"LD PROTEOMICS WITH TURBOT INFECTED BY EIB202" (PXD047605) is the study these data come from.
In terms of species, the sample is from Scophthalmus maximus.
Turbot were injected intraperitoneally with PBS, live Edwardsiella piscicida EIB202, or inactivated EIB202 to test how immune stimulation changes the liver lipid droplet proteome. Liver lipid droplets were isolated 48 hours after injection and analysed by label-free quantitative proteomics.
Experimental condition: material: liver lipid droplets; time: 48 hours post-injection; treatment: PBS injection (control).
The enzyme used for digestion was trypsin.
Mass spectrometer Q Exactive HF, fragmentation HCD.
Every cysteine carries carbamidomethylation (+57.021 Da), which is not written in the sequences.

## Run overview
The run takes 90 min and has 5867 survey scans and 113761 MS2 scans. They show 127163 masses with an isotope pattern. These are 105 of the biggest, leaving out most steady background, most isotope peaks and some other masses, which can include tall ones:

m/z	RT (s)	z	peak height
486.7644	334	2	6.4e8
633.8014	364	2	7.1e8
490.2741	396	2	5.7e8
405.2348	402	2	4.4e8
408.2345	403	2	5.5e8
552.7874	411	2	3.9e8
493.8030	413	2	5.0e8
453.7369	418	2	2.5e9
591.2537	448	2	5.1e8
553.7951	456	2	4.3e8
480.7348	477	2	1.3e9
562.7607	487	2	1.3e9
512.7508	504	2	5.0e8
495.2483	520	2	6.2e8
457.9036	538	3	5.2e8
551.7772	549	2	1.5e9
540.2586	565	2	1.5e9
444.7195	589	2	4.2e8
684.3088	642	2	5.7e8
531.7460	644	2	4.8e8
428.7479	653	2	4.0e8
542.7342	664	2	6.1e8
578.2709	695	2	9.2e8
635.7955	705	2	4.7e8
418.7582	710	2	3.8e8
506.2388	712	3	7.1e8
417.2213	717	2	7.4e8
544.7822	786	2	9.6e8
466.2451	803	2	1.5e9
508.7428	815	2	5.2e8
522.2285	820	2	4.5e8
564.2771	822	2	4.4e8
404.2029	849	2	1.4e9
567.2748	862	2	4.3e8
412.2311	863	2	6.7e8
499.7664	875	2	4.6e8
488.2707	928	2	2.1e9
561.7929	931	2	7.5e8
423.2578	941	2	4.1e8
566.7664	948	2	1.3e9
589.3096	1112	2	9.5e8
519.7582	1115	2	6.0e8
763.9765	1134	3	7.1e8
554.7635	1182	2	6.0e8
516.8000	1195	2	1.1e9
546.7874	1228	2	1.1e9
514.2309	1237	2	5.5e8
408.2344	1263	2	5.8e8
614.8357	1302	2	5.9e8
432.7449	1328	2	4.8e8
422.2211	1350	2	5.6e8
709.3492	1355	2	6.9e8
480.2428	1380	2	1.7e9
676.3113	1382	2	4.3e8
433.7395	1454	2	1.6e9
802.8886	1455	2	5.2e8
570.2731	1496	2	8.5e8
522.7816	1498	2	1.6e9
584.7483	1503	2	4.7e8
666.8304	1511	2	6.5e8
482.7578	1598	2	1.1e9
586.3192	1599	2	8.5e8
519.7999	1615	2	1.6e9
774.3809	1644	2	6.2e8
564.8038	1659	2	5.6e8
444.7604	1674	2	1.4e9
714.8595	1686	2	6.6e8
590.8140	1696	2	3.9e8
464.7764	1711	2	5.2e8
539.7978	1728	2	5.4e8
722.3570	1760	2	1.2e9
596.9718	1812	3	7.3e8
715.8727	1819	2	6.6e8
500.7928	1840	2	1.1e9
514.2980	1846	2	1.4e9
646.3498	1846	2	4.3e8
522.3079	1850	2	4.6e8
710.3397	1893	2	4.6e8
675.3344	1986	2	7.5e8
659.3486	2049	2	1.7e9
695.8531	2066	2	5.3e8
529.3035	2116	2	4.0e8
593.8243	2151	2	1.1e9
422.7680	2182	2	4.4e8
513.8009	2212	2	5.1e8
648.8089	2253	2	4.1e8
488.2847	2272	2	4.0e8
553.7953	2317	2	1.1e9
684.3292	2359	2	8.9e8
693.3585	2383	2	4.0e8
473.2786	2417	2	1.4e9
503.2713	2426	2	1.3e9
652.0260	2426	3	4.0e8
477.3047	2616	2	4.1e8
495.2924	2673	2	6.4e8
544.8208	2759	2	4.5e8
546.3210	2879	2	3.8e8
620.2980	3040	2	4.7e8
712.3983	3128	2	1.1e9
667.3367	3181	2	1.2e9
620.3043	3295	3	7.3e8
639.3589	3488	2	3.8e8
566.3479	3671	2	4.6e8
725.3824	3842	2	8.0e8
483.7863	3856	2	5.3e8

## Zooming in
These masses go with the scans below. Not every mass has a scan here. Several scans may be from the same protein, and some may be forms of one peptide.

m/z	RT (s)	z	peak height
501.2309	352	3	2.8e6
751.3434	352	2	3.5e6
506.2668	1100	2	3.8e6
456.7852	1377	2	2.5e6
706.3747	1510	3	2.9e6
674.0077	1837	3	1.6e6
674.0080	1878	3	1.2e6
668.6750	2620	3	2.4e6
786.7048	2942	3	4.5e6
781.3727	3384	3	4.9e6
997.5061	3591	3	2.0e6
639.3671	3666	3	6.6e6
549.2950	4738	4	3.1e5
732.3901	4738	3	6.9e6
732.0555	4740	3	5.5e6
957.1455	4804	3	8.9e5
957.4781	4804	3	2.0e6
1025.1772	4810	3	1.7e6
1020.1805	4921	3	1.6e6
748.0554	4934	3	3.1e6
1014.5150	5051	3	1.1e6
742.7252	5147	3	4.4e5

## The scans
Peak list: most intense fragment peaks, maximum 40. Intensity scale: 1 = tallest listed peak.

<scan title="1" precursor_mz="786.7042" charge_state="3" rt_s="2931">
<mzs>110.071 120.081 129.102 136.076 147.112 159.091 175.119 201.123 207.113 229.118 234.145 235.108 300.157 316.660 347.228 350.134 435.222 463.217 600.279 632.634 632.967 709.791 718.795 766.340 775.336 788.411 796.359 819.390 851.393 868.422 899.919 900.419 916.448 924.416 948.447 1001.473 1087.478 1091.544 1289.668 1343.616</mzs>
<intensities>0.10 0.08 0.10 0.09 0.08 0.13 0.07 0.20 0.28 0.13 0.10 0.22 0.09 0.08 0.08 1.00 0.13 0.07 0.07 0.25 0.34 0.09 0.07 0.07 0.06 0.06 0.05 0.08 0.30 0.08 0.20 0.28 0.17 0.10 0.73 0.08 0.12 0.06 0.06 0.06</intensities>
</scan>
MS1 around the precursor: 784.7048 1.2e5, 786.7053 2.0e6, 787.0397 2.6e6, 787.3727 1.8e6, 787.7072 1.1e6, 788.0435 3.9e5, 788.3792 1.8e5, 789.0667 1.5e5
Matched peaks:
- y1 +K, 147.112
- y2 +S, 234.145
- y3 +I, 347.228
- y9, 1091.544
- y15 2+, 851.393
- y16 2+ +P, 899.919
- y17 2+ +P, 948.447
- b2 +SF, 235.108
- b3 +D, 350.134
- b4 +I, 463.217
- y1-H2O, 129.102
- y12-NH3, 1343.616
- y15-CH4SO 2+, 819.390
- y17-CH4SO 2+, 916.448
- a2, 207.113
- a4, 435.222
- internal IS, 201.123
- internal DI, 229.118
- imm(H), 110.071
- imm(F), 120.081
- imm(Y), 136.076
- y16 2+ M+1, 900.419
Possible peptides:
- SFDIPPPPM[+15.9949]GPDHDYDTIISK 0.90

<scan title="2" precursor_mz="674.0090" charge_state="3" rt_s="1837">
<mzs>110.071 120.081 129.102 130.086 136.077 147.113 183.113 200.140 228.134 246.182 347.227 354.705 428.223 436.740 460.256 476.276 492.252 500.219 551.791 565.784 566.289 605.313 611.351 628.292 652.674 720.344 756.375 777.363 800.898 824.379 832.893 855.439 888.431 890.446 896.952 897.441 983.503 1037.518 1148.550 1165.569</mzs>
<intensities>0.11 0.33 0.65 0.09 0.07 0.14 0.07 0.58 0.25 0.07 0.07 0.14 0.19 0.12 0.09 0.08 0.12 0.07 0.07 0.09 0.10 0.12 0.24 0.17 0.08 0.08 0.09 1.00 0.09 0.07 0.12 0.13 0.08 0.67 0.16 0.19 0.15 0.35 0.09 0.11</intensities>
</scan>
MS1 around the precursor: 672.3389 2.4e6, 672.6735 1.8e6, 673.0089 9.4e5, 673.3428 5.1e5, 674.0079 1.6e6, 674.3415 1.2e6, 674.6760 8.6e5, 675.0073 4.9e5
Matched peaks:
- y1 +K, 147.113
- y2 +V, 246.182
- y3 +T, 347.227
- y4 +E, 476.276
- y5 +E, 605.313
- y6 +D, 720.344
- y7 +G, 777.363
- y8 +L, 890.446
- y9 +F, 1037.518
- y10 +Q, 1165.569
- y15 2+, 832.893
- y16 2+ +K, 896.952
- b2 +NL, 228.134
- b6, 611.351
- b7 2+ +P, 354.705
- b8 +M[+15.9949], 855.439
- b8 2+, 428.223
- b9 +Q, 983.503
- b9 2+, 492.252
- b10 2+ +F, 565.784
- y1-H2O, 129.102
- y1-NH3, 130.086
- y10-NH3, 1148.550
- y15-CH4SO 2+, 800.898
- y15-NH3 2+, 824.379
- y16-NH3 2+, 888.431
- a2, 200.140
- parent-CH4SO 3+, 652.674
- internal PTGPM[+15.9949], 500.219
- imm(F), 120.081
- b10 2+ M+1, 566.289
Possible peptides:
- NLKPTGPM[+15.9949]QFLGDEETVK 0.99

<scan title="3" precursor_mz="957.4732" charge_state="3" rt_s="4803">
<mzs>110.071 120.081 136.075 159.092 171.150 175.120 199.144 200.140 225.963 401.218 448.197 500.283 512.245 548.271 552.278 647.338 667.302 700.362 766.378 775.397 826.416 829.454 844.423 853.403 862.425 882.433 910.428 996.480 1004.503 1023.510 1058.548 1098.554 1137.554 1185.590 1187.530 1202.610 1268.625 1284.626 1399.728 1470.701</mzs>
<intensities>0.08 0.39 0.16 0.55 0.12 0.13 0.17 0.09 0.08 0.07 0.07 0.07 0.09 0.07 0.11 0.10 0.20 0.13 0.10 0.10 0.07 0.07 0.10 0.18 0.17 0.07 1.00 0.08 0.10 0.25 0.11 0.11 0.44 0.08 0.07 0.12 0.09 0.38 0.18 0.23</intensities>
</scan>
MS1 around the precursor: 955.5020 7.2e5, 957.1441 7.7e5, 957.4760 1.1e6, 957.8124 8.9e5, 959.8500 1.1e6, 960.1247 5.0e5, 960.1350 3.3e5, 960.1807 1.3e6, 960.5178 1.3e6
Matched peaks:
- y1 +R, 175.120
- y4 +TFE, 552.278
- y5 +D, 667.302
- y6 +V, 766.378
- y7 +S, 853.403
- y8 +G, 910.428
- y9 +I, 1023.510
- y10 +N, 1137.554
- y11 +F, 1284.626
- y12 +W, 1470.701
- y18 2+, 1004.503
- b2 +VV, 199.144
- b6, 647.338
- b7 +Q, 775.397
- b8 +S, 862.425
- b10 +PV, 1058.548
- b14, 1399.728
- b5-H2O, 500.283
- b8-H2O, 844.423
- b11-NH3, 1098.554
- b13-H2O, 1268.625
- a2, 171.150
- internal WFN, 448.197
- imm(F), 120.081
- imm(W), 159.092
Possible peptides:
- VVFTAEQSPVGGNIWFNIGSVDTFER picked at isotope +1 0.99

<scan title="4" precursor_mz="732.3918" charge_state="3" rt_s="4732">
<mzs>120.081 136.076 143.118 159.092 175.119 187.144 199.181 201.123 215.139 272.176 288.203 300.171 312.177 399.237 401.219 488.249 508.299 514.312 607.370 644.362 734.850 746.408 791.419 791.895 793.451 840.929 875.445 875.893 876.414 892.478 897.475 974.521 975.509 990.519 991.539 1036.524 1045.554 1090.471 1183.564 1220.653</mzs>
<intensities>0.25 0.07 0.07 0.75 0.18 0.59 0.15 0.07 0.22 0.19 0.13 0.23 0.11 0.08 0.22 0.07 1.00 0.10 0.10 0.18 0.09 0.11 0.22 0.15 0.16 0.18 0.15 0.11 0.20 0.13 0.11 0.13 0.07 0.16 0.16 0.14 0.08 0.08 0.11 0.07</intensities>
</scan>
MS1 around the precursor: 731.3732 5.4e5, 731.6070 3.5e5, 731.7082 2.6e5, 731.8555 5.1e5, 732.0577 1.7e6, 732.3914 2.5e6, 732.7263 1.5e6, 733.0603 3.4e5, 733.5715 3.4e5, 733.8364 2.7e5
Matched peaks:
- y1 +R, 175.119
- y2 +H, 312.177
- y4 +PV, 508.299
- y5 +V, 607.370
- y6 +W, 793.451
- y9 +DQM[+15.9949], 1183.564
- y12 2+ +DGI, 734.850
- y14 2+ +VL, 840.929
- y15 2+ +L, 897.475
- y16 2+ +W, 990.519
- b2 +TL, 215.139
- b3 +W, 401.219
- b4 +L, 514.312
- a2, 187.144
- internal LW-CO, 272.176
- internal LW, 300.171
- internal WLV, 399.237
- imm(W), 159.092
Possible peptides:
- TLWLVLDGIDQM[+15.9949]WVPVHR picked at isotope +1 0.99

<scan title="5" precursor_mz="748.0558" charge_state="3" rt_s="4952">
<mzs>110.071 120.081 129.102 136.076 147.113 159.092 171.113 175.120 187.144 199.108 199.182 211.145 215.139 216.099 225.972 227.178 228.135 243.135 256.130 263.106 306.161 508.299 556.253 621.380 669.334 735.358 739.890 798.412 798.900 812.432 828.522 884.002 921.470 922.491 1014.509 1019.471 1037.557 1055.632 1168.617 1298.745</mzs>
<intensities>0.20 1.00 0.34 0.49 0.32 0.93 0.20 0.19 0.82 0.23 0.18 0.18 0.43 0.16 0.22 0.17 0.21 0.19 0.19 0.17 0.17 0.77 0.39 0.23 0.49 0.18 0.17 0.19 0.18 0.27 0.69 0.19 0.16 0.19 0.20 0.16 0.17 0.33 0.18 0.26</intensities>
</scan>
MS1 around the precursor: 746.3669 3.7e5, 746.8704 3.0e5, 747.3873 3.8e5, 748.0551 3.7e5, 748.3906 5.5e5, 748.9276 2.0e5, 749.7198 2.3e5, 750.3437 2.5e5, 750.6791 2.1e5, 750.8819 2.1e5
Matched peaks:
- y1 +R, 175.120
- y4 +PVH, 508.299
- y5 +L, 621.380
- y13 2+, 798.412
- y15 2+ +FV, 921.470
- y16 2+ +W, 1014.509
- b2 +TL, 215.139
- a2, 187.144
- internal GI, 171.113
- internal LP, 211.145
- imm(H), 110.071
- imm(F), 120.081
- imm(W), 159.092
Possible peptides:
- TLWFVLDGIDQM[+15.9949]WLPVHR 0.90

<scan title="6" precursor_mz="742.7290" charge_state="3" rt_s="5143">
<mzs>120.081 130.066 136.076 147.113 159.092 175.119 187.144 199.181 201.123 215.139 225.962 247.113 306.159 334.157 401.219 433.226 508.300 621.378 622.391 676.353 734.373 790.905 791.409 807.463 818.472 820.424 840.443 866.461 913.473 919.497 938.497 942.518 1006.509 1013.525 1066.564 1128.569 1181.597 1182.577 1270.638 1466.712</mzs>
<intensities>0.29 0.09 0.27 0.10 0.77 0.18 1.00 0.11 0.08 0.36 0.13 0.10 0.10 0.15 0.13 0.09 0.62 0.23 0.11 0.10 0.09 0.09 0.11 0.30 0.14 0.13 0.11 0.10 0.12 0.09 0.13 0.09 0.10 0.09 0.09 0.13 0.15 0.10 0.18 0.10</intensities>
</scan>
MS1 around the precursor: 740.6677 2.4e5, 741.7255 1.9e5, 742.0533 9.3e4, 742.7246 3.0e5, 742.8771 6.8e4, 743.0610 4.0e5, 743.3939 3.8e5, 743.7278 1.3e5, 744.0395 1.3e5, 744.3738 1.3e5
Relative to scan 5, this peptide measures about 15.98 Da lighter. Shared peaks include that scan's b2, y1, y4 and y5. Shifted by that mass, divided by the ion's charge: scan 5's y15 2+ to 913.473, y16 2+ to 1006.509.
Matched peaks:
- y1 +R, 175.119
- y4 +PVH, 508.300
- y5 +L, 621.378
- y6 +W, 807.463
- y7 +M, 938.497
- y8 +Q, 1066.564
- y9 +D, 1181.597
- y11 2+ +GI, 676.353
- y12 +D, 1466.712
- y15 2+ +FVL, 913.473
- y16 2+ +W, 1006.509
- b2 +TL, 215.139
- b3 +W, 401.219
- b11-H2O, 1270.638
- a2, 187.144
- internal WF-CO, 306.159
- internal WF, 334.157
- internal WFV, 433.226
- imm(F), 120.081
- imm(W), 159.092
Possible peptides:
- TLWFVLDGIDQMWLPVHR 0.90

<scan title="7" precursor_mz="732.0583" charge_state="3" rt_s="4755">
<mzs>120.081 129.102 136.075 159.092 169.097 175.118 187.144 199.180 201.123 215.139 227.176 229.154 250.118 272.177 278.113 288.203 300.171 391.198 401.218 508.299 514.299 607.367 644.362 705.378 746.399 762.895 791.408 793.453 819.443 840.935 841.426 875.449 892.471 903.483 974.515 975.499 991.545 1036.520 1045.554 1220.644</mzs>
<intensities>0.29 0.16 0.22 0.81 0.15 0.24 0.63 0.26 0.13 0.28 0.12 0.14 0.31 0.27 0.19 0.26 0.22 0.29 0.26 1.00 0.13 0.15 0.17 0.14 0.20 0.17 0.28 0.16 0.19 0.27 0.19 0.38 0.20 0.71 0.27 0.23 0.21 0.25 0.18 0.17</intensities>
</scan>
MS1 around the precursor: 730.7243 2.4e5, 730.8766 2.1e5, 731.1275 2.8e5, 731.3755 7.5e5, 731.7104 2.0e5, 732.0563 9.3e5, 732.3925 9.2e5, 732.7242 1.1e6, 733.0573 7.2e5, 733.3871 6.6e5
Matched peaks:
- y1 +R, 175.118
- y2 +L, 288.203
- y6, 746.399
- y7 +E, 875.449
- y8 +V, 974.515
- y9 +A, 1045.554
- b2 +II, 227.176
- b9, 1036.520
- b11 +IA, 1220.644
- y17-H2O 2+, 975.499
- a2, 199.180
- imm(W), 159.092
Possible peptides:
- IIEVSHWGNIAVEETIDLR 0.90

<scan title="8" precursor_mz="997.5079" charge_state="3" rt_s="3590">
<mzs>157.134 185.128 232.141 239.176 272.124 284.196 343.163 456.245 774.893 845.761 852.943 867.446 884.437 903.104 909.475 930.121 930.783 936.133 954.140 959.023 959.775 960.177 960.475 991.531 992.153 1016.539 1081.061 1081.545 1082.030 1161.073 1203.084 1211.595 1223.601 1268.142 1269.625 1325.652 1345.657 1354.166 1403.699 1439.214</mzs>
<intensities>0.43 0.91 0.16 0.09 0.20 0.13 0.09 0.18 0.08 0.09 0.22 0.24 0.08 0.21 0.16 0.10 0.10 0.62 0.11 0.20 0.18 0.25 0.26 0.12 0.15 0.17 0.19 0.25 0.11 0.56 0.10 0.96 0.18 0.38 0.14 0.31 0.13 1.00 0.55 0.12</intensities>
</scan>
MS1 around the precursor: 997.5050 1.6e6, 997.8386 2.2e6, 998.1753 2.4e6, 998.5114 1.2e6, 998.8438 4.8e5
Matched peaks:
- y2 +GR, 232.141
- y7, 867.446
- y10 +QLD, 1223.601
- y13 2+ +PLD, 774.893
- y14 2+ +R, 852.943
- y15 2+ +I, 909.475
- y16 2+ +V, 959.023
- y17 2+ +D, 1016.539
- y18 2+ +E, 1081.061
- y19 2+ +C, 1161.073
- y20 2+ +T, 1211.595
- y21 2+ +L, 1268.142
- y22 2+ +D, 1325.652
- y23 2+ +G, 1354.166
- y23 3+, 903.104
- y24 2+ +V, 1403.699
- y24 3+, 936.133
- y25 2+ +A, 1439.214
- b2 +IA, 185.128
- b3 +V, 284.196
- b5 +GD, 456.245
- y20-NH3 2+, 1203.084
- y23-NH3 2+, 1345.657
- a2, 157.134
- internal VGD, 272.124
- internal AVGD, 343.163
Possible peptides:
- IAVGDLTCEDVIRPLDQLDQHQLEGR 0.99

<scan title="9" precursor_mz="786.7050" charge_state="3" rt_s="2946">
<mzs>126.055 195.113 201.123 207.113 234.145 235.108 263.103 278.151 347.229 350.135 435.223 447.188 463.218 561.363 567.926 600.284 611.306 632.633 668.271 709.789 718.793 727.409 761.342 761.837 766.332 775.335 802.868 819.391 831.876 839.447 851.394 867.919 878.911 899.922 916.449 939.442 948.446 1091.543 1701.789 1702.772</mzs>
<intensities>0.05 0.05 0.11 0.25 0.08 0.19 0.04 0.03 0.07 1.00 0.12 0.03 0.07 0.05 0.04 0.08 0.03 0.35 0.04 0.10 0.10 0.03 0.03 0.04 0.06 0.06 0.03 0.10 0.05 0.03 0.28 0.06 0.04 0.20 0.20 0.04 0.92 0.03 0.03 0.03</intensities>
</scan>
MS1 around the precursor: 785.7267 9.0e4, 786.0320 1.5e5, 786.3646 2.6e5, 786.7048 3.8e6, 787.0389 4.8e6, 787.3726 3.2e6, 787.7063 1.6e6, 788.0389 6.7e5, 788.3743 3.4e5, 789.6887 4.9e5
Same precursor as scan 1 and at about the same time. The peaks in common include that scan's b3, b4, y2, y3, y9, y15 2+, y16 2+ and y17 2+.
Matched peaks:
- y2 +SK, 234.145
- y3 +I, 347.229
- y5 +TI, 561.363
- y7 +YD, 839.447
- y9 +HD, 1091.543
- y14 2+, 802.868
- y15 +P, 1701.789
- y15 2+, 851.394
- y16 2+ +P, 899.922
- y17 2+ +P, 948.446
- b2 +SF, 235.108
- b3 +D, 350.135
- b4 +I, 463.218
- y15-CH4SO 2+, 819.391
- y16-CH4SO 2+, 867.919
- y17-CH4SO 2+, 916.449
- y17-H2O 2+, 939.442
- a2, 207.113
- a4, 435.223
- internal PP, 195.113
- internal IS, 201.123
- internal FD, 263.103
Possible peptides:
- SFDIPPPPM[+15.9949]GPDHDYDTIISK 0.99

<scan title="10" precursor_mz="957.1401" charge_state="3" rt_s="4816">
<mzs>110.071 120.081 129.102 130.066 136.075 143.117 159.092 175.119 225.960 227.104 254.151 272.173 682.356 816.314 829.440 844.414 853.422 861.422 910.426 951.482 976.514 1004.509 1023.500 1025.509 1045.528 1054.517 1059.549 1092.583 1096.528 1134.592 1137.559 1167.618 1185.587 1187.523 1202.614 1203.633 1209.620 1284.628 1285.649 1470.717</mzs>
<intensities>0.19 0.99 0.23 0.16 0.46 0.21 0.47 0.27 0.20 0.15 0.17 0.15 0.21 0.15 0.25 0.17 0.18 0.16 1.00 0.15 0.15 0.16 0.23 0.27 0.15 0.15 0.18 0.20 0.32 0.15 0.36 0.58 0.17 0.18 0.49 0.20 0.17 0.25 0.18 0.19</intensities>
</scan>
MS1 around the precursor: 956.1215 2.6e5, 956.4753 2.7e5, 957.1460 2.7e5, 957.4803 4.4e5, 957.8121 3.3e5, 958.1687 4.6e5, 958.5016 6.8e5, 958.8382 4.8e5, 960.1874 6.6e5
Matched peaks:
- y1 +R, 175.119
- y7, 853.422
- y8 +G, 910.426
- y9 +I, 1023.500
- y10 +N, 1137.559
- y11 +F, 1284.628
- y12 +W, 1470.717
- y18 2+, 1004.509
- b8-H2O, 844.414
- parent-NH3 3+, 951.482
- internal PVG, 254.151
- imm(F), 120.081
- imm(W), 159.092
Possible peptides:
- VVFTAEQSPVGGNIWFNIGSVDTFER 0.90

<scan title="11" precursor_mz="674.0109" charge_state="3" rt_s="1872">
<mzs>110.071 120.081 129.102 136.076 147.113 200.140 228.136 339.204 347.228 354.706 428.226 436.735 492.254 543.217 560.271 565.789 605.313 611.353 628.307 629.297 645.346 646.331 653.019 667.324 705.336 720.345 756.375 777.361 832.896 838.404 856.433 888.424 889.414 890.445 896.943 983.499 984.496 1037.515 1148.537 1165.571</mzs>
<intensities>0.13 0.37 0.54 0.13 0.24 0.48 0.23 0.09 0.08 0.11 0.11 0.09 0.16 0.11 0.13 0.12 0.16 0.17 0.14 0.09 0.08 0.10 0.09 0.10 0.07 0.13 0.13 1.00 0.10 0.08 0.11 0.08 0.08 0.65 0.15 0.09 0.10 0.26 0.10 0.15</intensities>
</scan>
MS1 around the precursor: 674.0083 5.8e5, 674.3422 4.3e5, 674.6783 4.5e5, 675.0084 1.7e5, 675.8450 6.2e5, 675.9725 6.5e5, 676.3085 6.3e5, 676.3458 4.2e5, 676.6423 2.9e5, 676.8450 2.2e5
Same precursor as scan 2. The peaks in common include that scan's y5, y6, y7, y8, y9, y10, y15 2+ and y16 2+.
Matched peaks:
- y1 +K, 147.113
- y3 +TV, 347.228
- y5 +EE, 605.313
- y6 +D, 720.345
- y7 +G, 777.361
- y8 +L, 890.445
- y9 +F, 1037.515
- y10 +Q, 1165.571
- y12 2+ +PM[+15.9949], 705.336
- y15 2+ +PTG, 832.896
- y16 2+ +K, 896.943
- b2 +NL, 228.136
- b6, 611.353
- b7 2+ +P, 354.706
- b8 2+ +M[+15.9949], 428.226
- b9 +Q, 983.499
- b9 2+, 492.254
- b10 2+ +F, 565.789
- y1-H2O, 129.102
- y10-NH3, 1148.537
- y16-NH3 2+, 888.424
- b3-NH3, 339.204
- b8-NH3, 838.404
- a2, 200.140
- imm(F), 120.081
- b9 M+1, 984.496
Possible peptides:
- NLKPTGPM[+15.9949]QFLGDEETVK 0.90

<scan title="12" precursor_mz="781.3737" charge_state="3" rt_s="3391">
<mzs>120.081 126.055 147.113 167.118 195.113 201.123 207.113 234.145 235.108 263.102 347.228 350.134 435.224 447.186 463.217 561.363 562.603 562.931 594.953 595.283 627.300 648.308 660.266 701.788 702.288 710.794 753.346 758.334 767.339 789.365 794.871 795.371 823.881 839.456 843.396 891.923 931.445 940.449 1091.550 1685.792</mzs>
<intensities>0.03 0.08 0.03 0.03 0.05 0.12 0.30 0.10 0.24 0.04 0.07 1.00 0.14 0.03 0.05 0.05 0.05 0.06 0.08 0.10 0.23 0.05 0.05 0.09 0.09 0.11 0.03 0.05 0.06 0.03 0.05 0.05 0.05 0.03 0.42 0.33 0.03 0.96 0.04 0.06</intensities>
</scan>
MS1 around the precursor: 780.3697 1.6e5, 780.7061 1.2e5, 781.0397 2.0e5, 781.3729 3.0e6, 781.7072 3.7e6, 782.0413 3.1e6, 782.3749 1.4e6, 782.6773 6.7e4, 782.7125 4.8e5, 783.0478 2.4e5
Relative to scan 1, the neutral mass is about 15.99 Da lighter. Recurring here: that scan's b2, b3, b4, y1, y2, y3 and y9. Shifted by that mass, divided by the ion's charge: that scan's y15 2+ to 843.396, y16 2+ to 891.923, y17 2+ to 940.449.
Matched peaks:
- y1 +K, 147.113
- y2 +S, 234.145
- y3 +I, 347.228
- y5 +TI, 561.363
- y7 +YD, 839.456
- y9 +HD, 1091.550
- y14 2+, 794.871
- y15 +P, 1685.792
- y15 2+, 843.396
- y16 2+ +P, 891.923
- y17 2+ +P, 940.449
- b2 +SF, 235.108
- b3 +D, 350.134
- b4 +I, 463.217
- y17-H2O 2+, 931.445
- a2, 207.113
- a4, 435.224
- internal PP-CO, 167.118
- internal PP, 195.113
- internal IS, 201.123
- internal FD, 263.102
- imm(F), 120.081
- y14 2+ M+1, 795.371
Possible peptides:
- SFDIPPPPMGPDHDYDTIISK 0.99

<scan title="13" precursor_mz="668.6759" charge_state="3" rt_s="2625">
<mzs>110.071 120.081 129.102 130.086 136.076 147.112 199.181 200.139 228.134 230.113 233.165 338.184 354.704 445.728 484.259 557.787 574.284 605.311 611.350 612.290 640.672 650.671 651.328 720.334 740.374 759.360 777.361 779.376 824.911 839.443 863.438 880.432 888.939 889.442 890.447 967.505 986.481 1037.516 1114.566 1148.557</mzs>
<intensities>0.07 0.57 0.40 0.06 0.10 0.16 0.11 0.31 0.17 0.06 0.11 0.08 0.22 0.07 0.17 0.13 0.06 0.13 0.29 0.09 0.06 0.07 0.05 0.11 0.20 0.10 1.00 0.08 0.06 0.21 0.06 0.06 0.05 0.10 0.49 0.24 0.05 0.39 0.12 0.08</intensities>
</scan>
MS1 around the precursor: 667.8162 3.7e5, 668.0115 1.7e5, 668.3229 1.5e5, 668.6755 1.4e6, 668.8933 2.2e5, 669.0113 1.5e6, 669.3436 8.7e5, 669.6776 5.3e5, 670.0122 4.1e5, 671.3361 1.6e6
Relative to scan 2, the neutral mass is about 16.00 Da lighter. Shared peaks include scan 2's b6, b7 2+, y1, y5, y6, y7, y8 and y9. Moved by the same mass, divided by the ion's charge: scan 2's b8 to 839.443, b9 to 967.505, b9 2+ to 484.259, b10 2+ to 557.787, y16 2+ to 888.939.
Matched peaks:
- y1 +K, 147.112
- y5, 605.311
- y6 +D, 720.334
- y7 +G, 777.361
- y8 +L, 890.447
- y8 2+, 445.728
- y9 +F, 1037.516
- y16 2+, 888.939
- b2 +NL, 228.134
- b6, 611.350
- b7 2+ +P, 354.704
- b8 +M, 839.443
- b9 +Q, 967.505
- b9 2+, 484.259
- b10 +F, 1114.566
- b10 2+, 557.787
- y1-H2O, 129.102
- y1-NH3, 130.086
- y7-H2O, 759.360
- y10-NH3, 1148.557
- y10-H2O 2+, 574.284
- y16-NH3 2+, 880.432
- a2, 200.139
- imm(F), 120.081
- y16 2+ M+1, 889.442
Possible peptides:
- NLKPTGPMQFLGDEETVK 0.99

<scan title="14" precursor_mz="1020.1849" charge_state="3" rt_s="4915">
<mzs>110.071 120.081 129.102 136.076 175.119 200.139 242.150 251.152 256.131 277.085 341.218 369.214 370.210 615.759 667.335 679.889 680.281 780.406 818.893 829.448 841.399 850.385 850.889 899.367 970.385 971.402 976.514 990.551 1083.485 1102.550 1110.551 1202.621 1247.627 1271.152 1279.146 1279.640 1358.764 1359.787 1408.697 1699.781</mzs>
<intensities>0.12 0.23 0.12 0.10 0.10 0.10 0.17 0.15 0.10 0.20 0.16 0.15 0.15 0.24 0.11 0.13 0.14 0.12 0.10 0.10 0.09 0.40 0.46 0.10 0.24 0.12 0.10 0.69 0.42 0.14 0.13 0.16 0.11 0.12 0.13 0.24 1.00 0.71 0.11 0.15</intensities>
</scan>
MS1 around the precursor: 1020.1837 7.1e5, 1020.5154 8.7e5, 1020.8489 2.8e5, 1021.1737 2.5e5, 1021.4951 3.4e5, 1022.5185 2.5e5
Matched peaks:
- y5, 667.335
- y6 +L, 780.406
- y8 +PI, 990.551
- y12, 1358.764
- y12 2+, 679.889
- b2 +HL, 251.152
- b8, 899.367
- b9 +A, 970.385
- b10 +I, 1083.485
- b11 2+ +M[+15.9949], 615.759
- b12 2+ +E, 680.281
- b15 +LNL, 1699.781
- b15 2+, 850.385
- y1-H2O, 129.102
- b15-H2O 2+, 841.399
- internal PTG, 256.131
- internal M[+15.9949]E, 277.085
- internal LNL, 341.218
- internal LPTG, 369.214
- imm(H), 110.071
- imm(Y), 136.076
- b15 2+ M+1, 850.889
Possible peptides:
- HLEGMSDEAIM[+15.9949]ELNLPTGIPILYELDK picked at isotope +1 0.90

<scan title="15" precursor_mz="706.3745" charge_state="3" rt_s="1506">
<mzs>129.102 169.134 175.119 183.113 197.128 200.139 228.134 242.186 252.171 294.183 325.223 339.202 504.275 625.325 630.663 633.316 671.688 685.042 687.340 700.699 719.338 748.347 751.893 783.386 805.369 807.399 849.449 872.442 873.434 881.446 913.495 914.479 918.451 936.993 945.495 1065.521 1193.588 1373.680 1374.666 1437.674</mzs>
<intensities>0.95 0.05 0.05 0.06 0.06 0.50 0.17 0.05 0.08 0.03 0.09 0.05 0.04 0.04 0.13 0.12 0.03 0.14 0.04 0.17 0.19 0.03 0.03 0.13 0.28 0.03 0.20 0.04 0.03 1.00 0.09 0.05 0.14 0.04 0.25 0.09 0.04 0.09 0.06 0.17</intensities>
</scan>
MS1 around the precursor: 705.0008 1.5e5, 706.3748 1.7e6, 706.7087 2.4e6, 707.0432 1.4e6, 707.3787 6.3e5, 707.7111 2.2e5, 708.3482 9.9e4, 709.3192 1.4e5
Matched peaks:
- y1 +R, 175.119
- y4 +ETV, 504.275
- y5 +E, 633.316
- y6 +D, 748.347
- y7 +G, 805.369
- y8 +L, 918.451
- y9 +F, 1065.521
- y10 +Q, 1193.588
- y12 +PM[+15.9949], 1437.674
- y12 2+, 719.338
- y13 2+ +K, 783.386
- y15 2+ +PV, 881.446
- y16 2+ +K, 945.495
- y16 3+, 630.663
- b2 +NL, 228.134
- y12-CH4SO 2+, 687.340
- y15-CH4SO 2+, 849.449
- y15-H2O 2+, 872.442
- y16-CH4SO 2+, 913.495
- b3-NH3, 339.202
- a2, 200.139
- parent-CH4SO 3+, 685.042
- parent-NH3 3+, 700.699
- internal PV-CO, 169.134
- internal PV, 197.128
- internal LK, 242.186
- internal KPV, 325.223
Possible peptides:
- NLKPVKPM[+15.9949]QFLGDEETVR 0.99

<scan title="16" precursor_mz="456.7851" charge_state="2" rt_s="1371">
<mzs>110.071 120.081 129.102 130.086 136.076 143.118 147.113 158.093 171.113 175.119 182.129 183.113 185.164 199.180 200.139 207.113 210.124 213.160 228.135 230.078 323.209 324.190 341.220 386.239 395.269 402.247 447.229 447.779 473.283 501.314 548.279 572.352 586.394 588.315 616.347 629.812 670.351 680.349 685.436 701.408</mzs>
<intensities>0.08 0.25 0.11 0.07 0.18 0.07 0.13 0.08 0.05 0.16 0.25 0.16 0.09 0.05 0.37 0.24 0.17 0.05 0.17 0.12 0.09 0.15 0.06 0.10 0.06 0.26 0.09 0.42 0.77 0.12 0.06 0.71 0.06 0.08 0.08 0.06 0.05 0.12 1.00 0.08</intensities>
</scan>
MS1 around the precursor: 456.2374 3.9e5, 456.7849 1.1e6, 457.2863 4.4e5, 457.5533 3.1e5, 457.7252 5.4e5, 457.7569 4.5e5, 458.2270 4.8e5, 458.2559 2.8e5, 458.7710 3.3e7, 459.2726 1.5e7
Matched peaks:
- y1 +R, 175.119
- y4 +GGL, 402.247
- y5 +A, 473.283
- y6 +V, 572.352
- y7 +L, 685.436
- b2 +QV, 228.135
- b3 +L, 341.220
- y1-NH3, 158.093
- b2-H2O, 210.124
- b3-H2O, 323.209
- b3-NH3, 324.190
- a2, 200.139
- parent-H2O 2+, 447.779
- internal VA-CO, 143.118
- internal VA, 171.113
- internal VL-CO, 185.164
- internal VL, 213.160
Possible peptides:
- QVLVAGGLR 0.99

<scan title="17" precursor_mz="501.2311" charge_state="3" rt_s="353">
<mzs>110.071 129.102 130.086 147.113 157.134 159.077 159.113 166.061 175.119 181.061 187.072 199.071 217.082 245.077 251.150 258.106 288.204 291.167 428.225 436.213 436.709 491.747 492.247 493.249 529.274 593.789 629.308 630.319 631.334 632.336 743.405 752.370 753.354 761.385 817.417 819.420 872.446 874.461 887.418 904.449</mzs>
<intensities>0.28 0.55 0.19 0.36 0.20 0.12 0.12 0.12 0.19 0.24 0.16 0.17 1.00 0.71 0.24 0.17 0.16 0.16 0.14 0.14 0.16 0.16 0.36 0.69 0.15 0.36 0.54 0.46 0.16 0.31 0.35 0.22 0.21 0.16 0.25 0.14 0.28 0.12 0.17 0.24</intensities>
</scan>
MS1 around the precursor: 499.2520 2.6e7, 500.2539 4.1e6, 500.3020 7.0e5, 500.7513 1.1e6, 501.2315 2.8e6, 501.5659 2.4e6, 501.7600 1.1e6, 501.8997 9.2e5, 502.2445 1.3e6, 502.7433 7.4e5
Matched peaks:
- y1 +K, 147.113
- y3 +GS, 291.167
- y4 +H, 428.225
- y5 +T, 529.274
- y6 +T, 630.319
- y7 +L, 743.405
- y8 +E, 872.446
- y11 2+ +GEQ, 593.789
- y12 2+ +A, 629.308
- b2 +DE, 245.077
- y1-H2O, 129.102
- y1-NH3, 130.086
- y9-H2O 2+, 491.747
- y9-NH3 2+, 492.247
- a2, 217.082
- internal GE-CO, 159.077
- internal GE, 187.072
- internal EQ, 258.106
- imm(H), 110.071
Possible peptides:
- DEAGEQELTTHGSK 0.99

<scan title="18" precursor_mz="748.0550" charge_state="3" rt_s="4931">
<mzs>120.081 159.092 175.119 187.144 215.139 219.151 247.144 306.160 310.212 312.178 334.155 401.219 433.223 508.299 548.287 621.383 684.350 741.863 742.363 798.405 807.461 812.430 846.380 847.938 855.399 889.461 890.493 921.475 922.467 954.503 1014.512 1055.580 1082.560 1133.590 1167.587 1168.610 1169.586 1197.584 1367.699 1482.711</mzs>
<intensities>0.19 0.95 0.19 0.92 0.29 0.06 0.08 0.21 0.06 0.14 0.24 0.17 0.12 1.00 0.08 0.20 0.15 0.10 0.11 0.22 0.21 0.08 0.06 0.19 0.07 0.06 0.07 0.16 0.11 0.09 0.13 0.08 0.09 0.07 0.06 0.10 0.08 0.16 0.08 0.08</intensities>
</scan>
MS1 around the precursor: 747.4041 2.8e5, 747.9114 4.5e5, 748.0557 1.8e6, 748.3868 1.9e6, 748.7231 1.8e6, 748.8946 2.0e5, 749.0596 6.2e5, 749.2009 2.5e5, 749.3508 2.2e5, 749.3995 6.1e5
The same precursor as scan 5 and at about the same time. The peaks in common include scan 5's b2, y1, y4, y5, y13 2+, y15 2+ and y16 2+.
Matched peaks:
- y1 +R, 175.119
- y2 +H, 312.178
- y4 +PV, 508.299
- y5 +L, 621.383
- y6 +W, 807.461
- y7 +M[+15.9949], 954.503
- y8 +Q, 1082.560
- y9 +D, 1197.584
- y11 +GI, 1367.699
- y11 2+, 684.350
- y12 +D, 1482.711
- y12 2+, 741.863
- y13 2+ +L, 798.405
- y14 2+ +V, 847.938
- y15 2+ +F, 921.475
- y16 2+ +W, 1014.512
- b2 +TL, 215.139
- b3 +W, 401.219
- b4 +F, 548.287
- y9-CH4SO, 1133.590
- a2, 187.144
- internal FV-CO, 219.151
- internal FV, 247.144
- internal WF-CO, 306.160
- internal LPV, 310.212
- internal WF, 334.155
- internal WFV, 433.223
- imm(F), 120.081
- imm(W), 159.092
- y12 2+ M+1, 742.363
Possible peptides:
- TLWFVLDGIDQM[+15.9949]WLPVHR 0.99

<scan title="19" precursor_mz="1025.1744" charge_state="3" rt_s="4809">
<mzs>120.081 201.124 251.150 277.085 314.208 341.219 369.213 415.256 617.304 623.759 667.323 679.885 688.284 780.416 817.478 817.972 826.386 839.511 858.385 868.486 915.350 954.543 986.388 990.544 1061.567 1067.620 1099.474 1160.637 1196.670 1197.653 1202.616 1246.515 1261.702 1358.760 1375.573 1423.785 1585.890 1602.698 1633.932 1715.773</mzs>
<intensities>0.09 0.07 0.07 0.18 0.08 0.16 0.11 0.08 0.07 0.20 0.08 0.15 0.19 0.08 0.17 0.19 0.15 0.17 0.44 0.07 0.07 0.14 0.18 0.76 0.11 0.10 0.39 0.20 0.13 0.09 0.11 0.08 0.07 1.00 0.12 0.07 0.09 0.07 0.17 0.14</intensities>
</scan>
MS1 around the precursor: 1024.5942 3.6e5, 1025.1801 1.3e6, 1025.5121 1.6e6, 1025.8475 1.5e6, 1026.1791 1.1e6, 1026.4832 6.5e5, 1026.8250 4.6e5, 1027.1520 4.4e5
Matched peaks:
- y5, 667.323
- y6 +L, 780.416
- y8 +PI, 990.544
- y10 +GI, 1160.637
- y11 +T, 1261.702
- y12 +P, 1358.760
- y12 2+, 679.885
- y14 +NL, 1585.890
- b2 +HL, 251.150
- b8, 915.350
- b9 +A, 986.388
- b10 +I, 1099.474
- b11 +M[+15.9949], 1246.515
- b11 2+, 623.759
- b12 +E, 1375.573
- b12 2+, 688.284
- b14 +LN, 1602.698
- b15 +L, 1715.773
- b15 2+, 858.385
- internal M[+15.9949]E, 277.085
- internal LNL, 341.219
- internal LPTG, 369.213
Possible peptides:
- HLEGM[+15.9949]SDEAIM[+15.9949]ELNLPTGIPILYELDK 0.99

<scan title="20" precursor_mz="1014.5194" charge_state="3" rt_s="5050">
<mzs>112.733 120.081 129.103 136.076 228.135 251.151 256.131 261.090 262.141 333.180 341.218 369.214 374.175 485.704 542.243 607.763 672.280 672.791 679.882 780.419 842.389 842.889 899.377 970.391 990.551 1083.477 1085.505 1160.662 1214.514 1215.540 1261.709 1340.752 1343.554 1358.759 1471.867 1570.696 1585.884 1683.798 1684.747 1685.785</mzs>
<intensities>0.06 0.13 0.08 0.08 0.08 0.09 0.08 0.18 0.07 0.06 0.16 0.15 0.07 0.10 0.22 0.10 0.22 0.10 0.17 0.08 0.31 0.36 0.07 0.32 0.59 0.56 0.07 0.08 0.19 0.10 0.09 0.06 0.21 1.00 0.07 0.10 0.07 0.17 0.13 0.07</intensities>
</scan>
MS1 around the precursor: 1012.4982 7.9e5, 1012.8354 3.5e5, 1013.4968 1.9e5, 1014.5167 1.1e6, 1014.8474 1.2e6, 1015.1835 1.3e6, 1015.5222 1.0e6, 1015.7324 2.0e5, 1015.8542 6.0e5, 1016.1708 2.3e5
Against scan 19, the neutral mass is about 31.96 Da lighter. Shared peaks include scan 19's b2, y6, y8, y10, y11, y12, y12 2+ and y14. Shifted by that mass, divided by the ion's charge: that scan's b11 2+ to 607.763, b15 to 1683.798, b15 2+ to 842.389.
Matched peaks:
- y2 +DK, 262.141
- y6, 780.419
- y8 +PI, 990.551
- y10 +GI, 1160.662
- y11 +T, 1261.709
- y12 +P, 1358.759
- y12 2+, 679.882
- y13 +L, 1471.867
- y14 +N, 1585.884
- b2 +HL, 251.151
- b9, 970.391
- b9 2+, 485.704
- b10 +I, 1083.477
- b10 2+, 542.243
- b11 +M, 1214.514
- b11 2+, 607.763
- b12 +E, 1343.554
- b12 2+, 672.280
- b14 +LN, 1570.696
- b15 +L, 1683.798
- b15 2+, 842.389
- y1-H2O, 129.103
- y12-H2O, 1340.752
- internal LN, 228.135
- internal PTG, 256.131
- internal ME, 261.090
- internal LNL, 341.218
- internal LPTG, 369.214
- internal IME, 374.175
- imm(Y), 136.076
- b15 2+ M+1, 842.889
Possible peptides:
- HLEGMSDEAIMELNLPTGIPILYELDK 0.90

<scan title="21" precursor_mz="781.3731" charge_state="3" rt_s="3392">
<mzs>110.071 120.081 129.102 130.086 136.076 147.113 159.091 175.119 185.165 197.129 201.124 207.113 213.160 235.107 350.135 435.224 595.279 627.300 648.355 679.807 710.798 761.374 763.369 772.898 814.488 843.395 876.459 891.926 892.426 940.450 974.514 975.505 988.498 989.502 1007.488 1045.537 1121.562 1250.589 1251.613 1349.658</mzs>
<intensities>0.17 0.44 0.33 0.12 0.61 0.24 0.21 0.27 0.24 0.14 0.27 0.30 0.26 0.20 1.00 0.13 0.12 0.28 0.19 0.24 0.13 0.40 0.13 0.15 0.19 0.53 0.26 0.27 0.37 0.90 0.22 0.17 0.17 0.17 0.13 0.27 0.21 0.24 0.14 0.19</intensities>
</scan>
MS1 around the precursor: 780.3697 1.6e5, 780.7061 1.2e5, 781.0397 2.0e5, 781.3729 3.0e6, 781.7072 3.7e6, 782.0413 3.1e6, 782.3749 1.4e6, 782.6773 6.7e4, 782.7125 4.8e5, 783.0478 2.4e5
The same precursor as scan 12 and at about the same time. Shared peaks include that scan's b2, b3, y1, y15 2+, y16 2+ and y17 2+.
Matched peaks:
- y1 +K, 147.113
- y15 2+, 843.395
- y16 2+ +P, 891.926
- y17 2+ +P, 940.450
- b2 +SF, 235.107
- b3 +D, 350.135
- y1-H2O, 129.102
- y1-NH3, 130.086
- a2, 207.113
- internal IS, 201.124
- imm(H), 110.071
- imm(F), 120.081
- imm(Y), 136.076
- y16 2+ M+1, 892.426
Possible peptides:
- SFDIPPPPMGPDHDYDTIISK 0.90

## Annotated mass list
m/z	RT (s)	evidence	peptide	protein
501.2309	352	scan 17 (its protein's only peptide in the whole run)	DEAGEQELTTHGSK	Uncharacterized protein (A0A6A4RMG4) (rests on one peptide)
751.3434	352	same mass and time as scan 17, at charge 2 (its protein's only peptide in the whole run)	DEAGEQELTTHGSK	Uncharacterized protein (A0A6A4RMG4) (rests on one peptide)
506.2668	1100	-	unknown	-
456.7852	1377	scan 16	QVLVAGGLR	Uncharacterized protein (A0A6A4T2U2)
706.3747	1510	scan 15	NLKPVKPM[+15.9949]QFLGDEETVR	Phosphoglycerate mutase (A0A6A4S8K2)
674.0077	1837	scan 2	NLKPTGPM[+15.9949]QFLGDEETVK	a variant or close relative of Phosphoglycerate mutase (A0A6A4S8K2)
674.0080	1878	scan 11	NLKPTGPM[+15.9949]QFLGDEETVK	a variant or close relative of Phosphoglycerate mutase (A0A6A4S8K2)
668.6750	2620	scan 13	NLKPTGPMQFLGDEETVK	a variant or close relative of Phosphoglycerate mutase (A0A6A4S8K2)
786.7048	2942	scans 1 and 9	SFDIPPPPM[+15.9949]GPDHDYDTIISK	Phosphoglycerate mutase (A0A6A4S8K2)
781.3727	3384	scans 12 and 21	SFDIPPPPMGPDHDYDTIISK	Phosphoglycerate mutase (A0A6A4S8K2)
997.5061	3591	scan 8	IAVGDLTCEDVIRPLDQLDQHQLEGR	Uncharacterized protein (A0A6A4T2U2)
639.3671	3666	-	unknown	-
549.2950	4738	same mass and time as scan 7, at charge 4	IIEVSHWGNIAVEETIDLR	rpn1
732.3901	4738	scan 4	TLWLVLDGIDQM[+15.9949]WVPVHR picked at isotope +1	Phosphoglycerate mutase (A0A6A4S8K2)
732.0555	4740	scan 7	IIEVSHWGNIAVEETIDLR	rpn1
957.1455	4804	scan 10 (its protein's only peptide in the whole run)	VVFTAEQSPVGGNIWFNIGSVDTFER	RRM domain-containing protein (A0A6A4TFN9) (rests on one peptide)
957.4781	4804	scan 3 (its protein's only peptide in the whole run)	VVFTAEQSPVGGNIWFNIGSVDTFER picked at isotope +1	RRM domain-containing protein (A0A6A4TFN9) (rests on one peptide)
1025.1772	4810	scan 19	HLEGM[+15.9949]SDEAIM[+15.9949]ELNLPTGIPILYELDK	Phosphoglycerate mutase (A0A6A4S8K2)
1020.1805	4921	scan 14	HLEGMSDEAIM[+15.9949]ELNLPTGIPILYELDK picked at isotope +1	Phosphoglycerate mutase (A0A6A4S8K2)
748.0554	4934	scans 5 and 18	TLWFVLDGIDQM[+15.9949]WLPVHR	a variant or close relative of Phosphoglycerate mutase (A0A6A4S8K2)
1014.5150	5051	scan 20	HLEGMSDEAIMELNLPTGIPILYELDK	Phosphoglycerate mutase (A0A6A4S8K2)
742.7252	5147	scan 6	TLWFVLDGIDQMWLPVHR	a variant or close relative of Phosphoglycerate mutase (A0A6A4S8K2)

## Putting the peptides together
- Scans 1, 2, 4, 5, 6, 9, 11, 12, 13, 14, 15, 18, 19, 20 and 21: 6 peptides of Phosphoglycerate mutase (F2P81_020223, A0A6A4S8K2) or of its close relatives.
- Scans 8 and 16: 2 peptides of Uncharacterized protein (F2P81_010408, A0A6A4T2U2). These scans cover residues 10-44 of its 183 residues.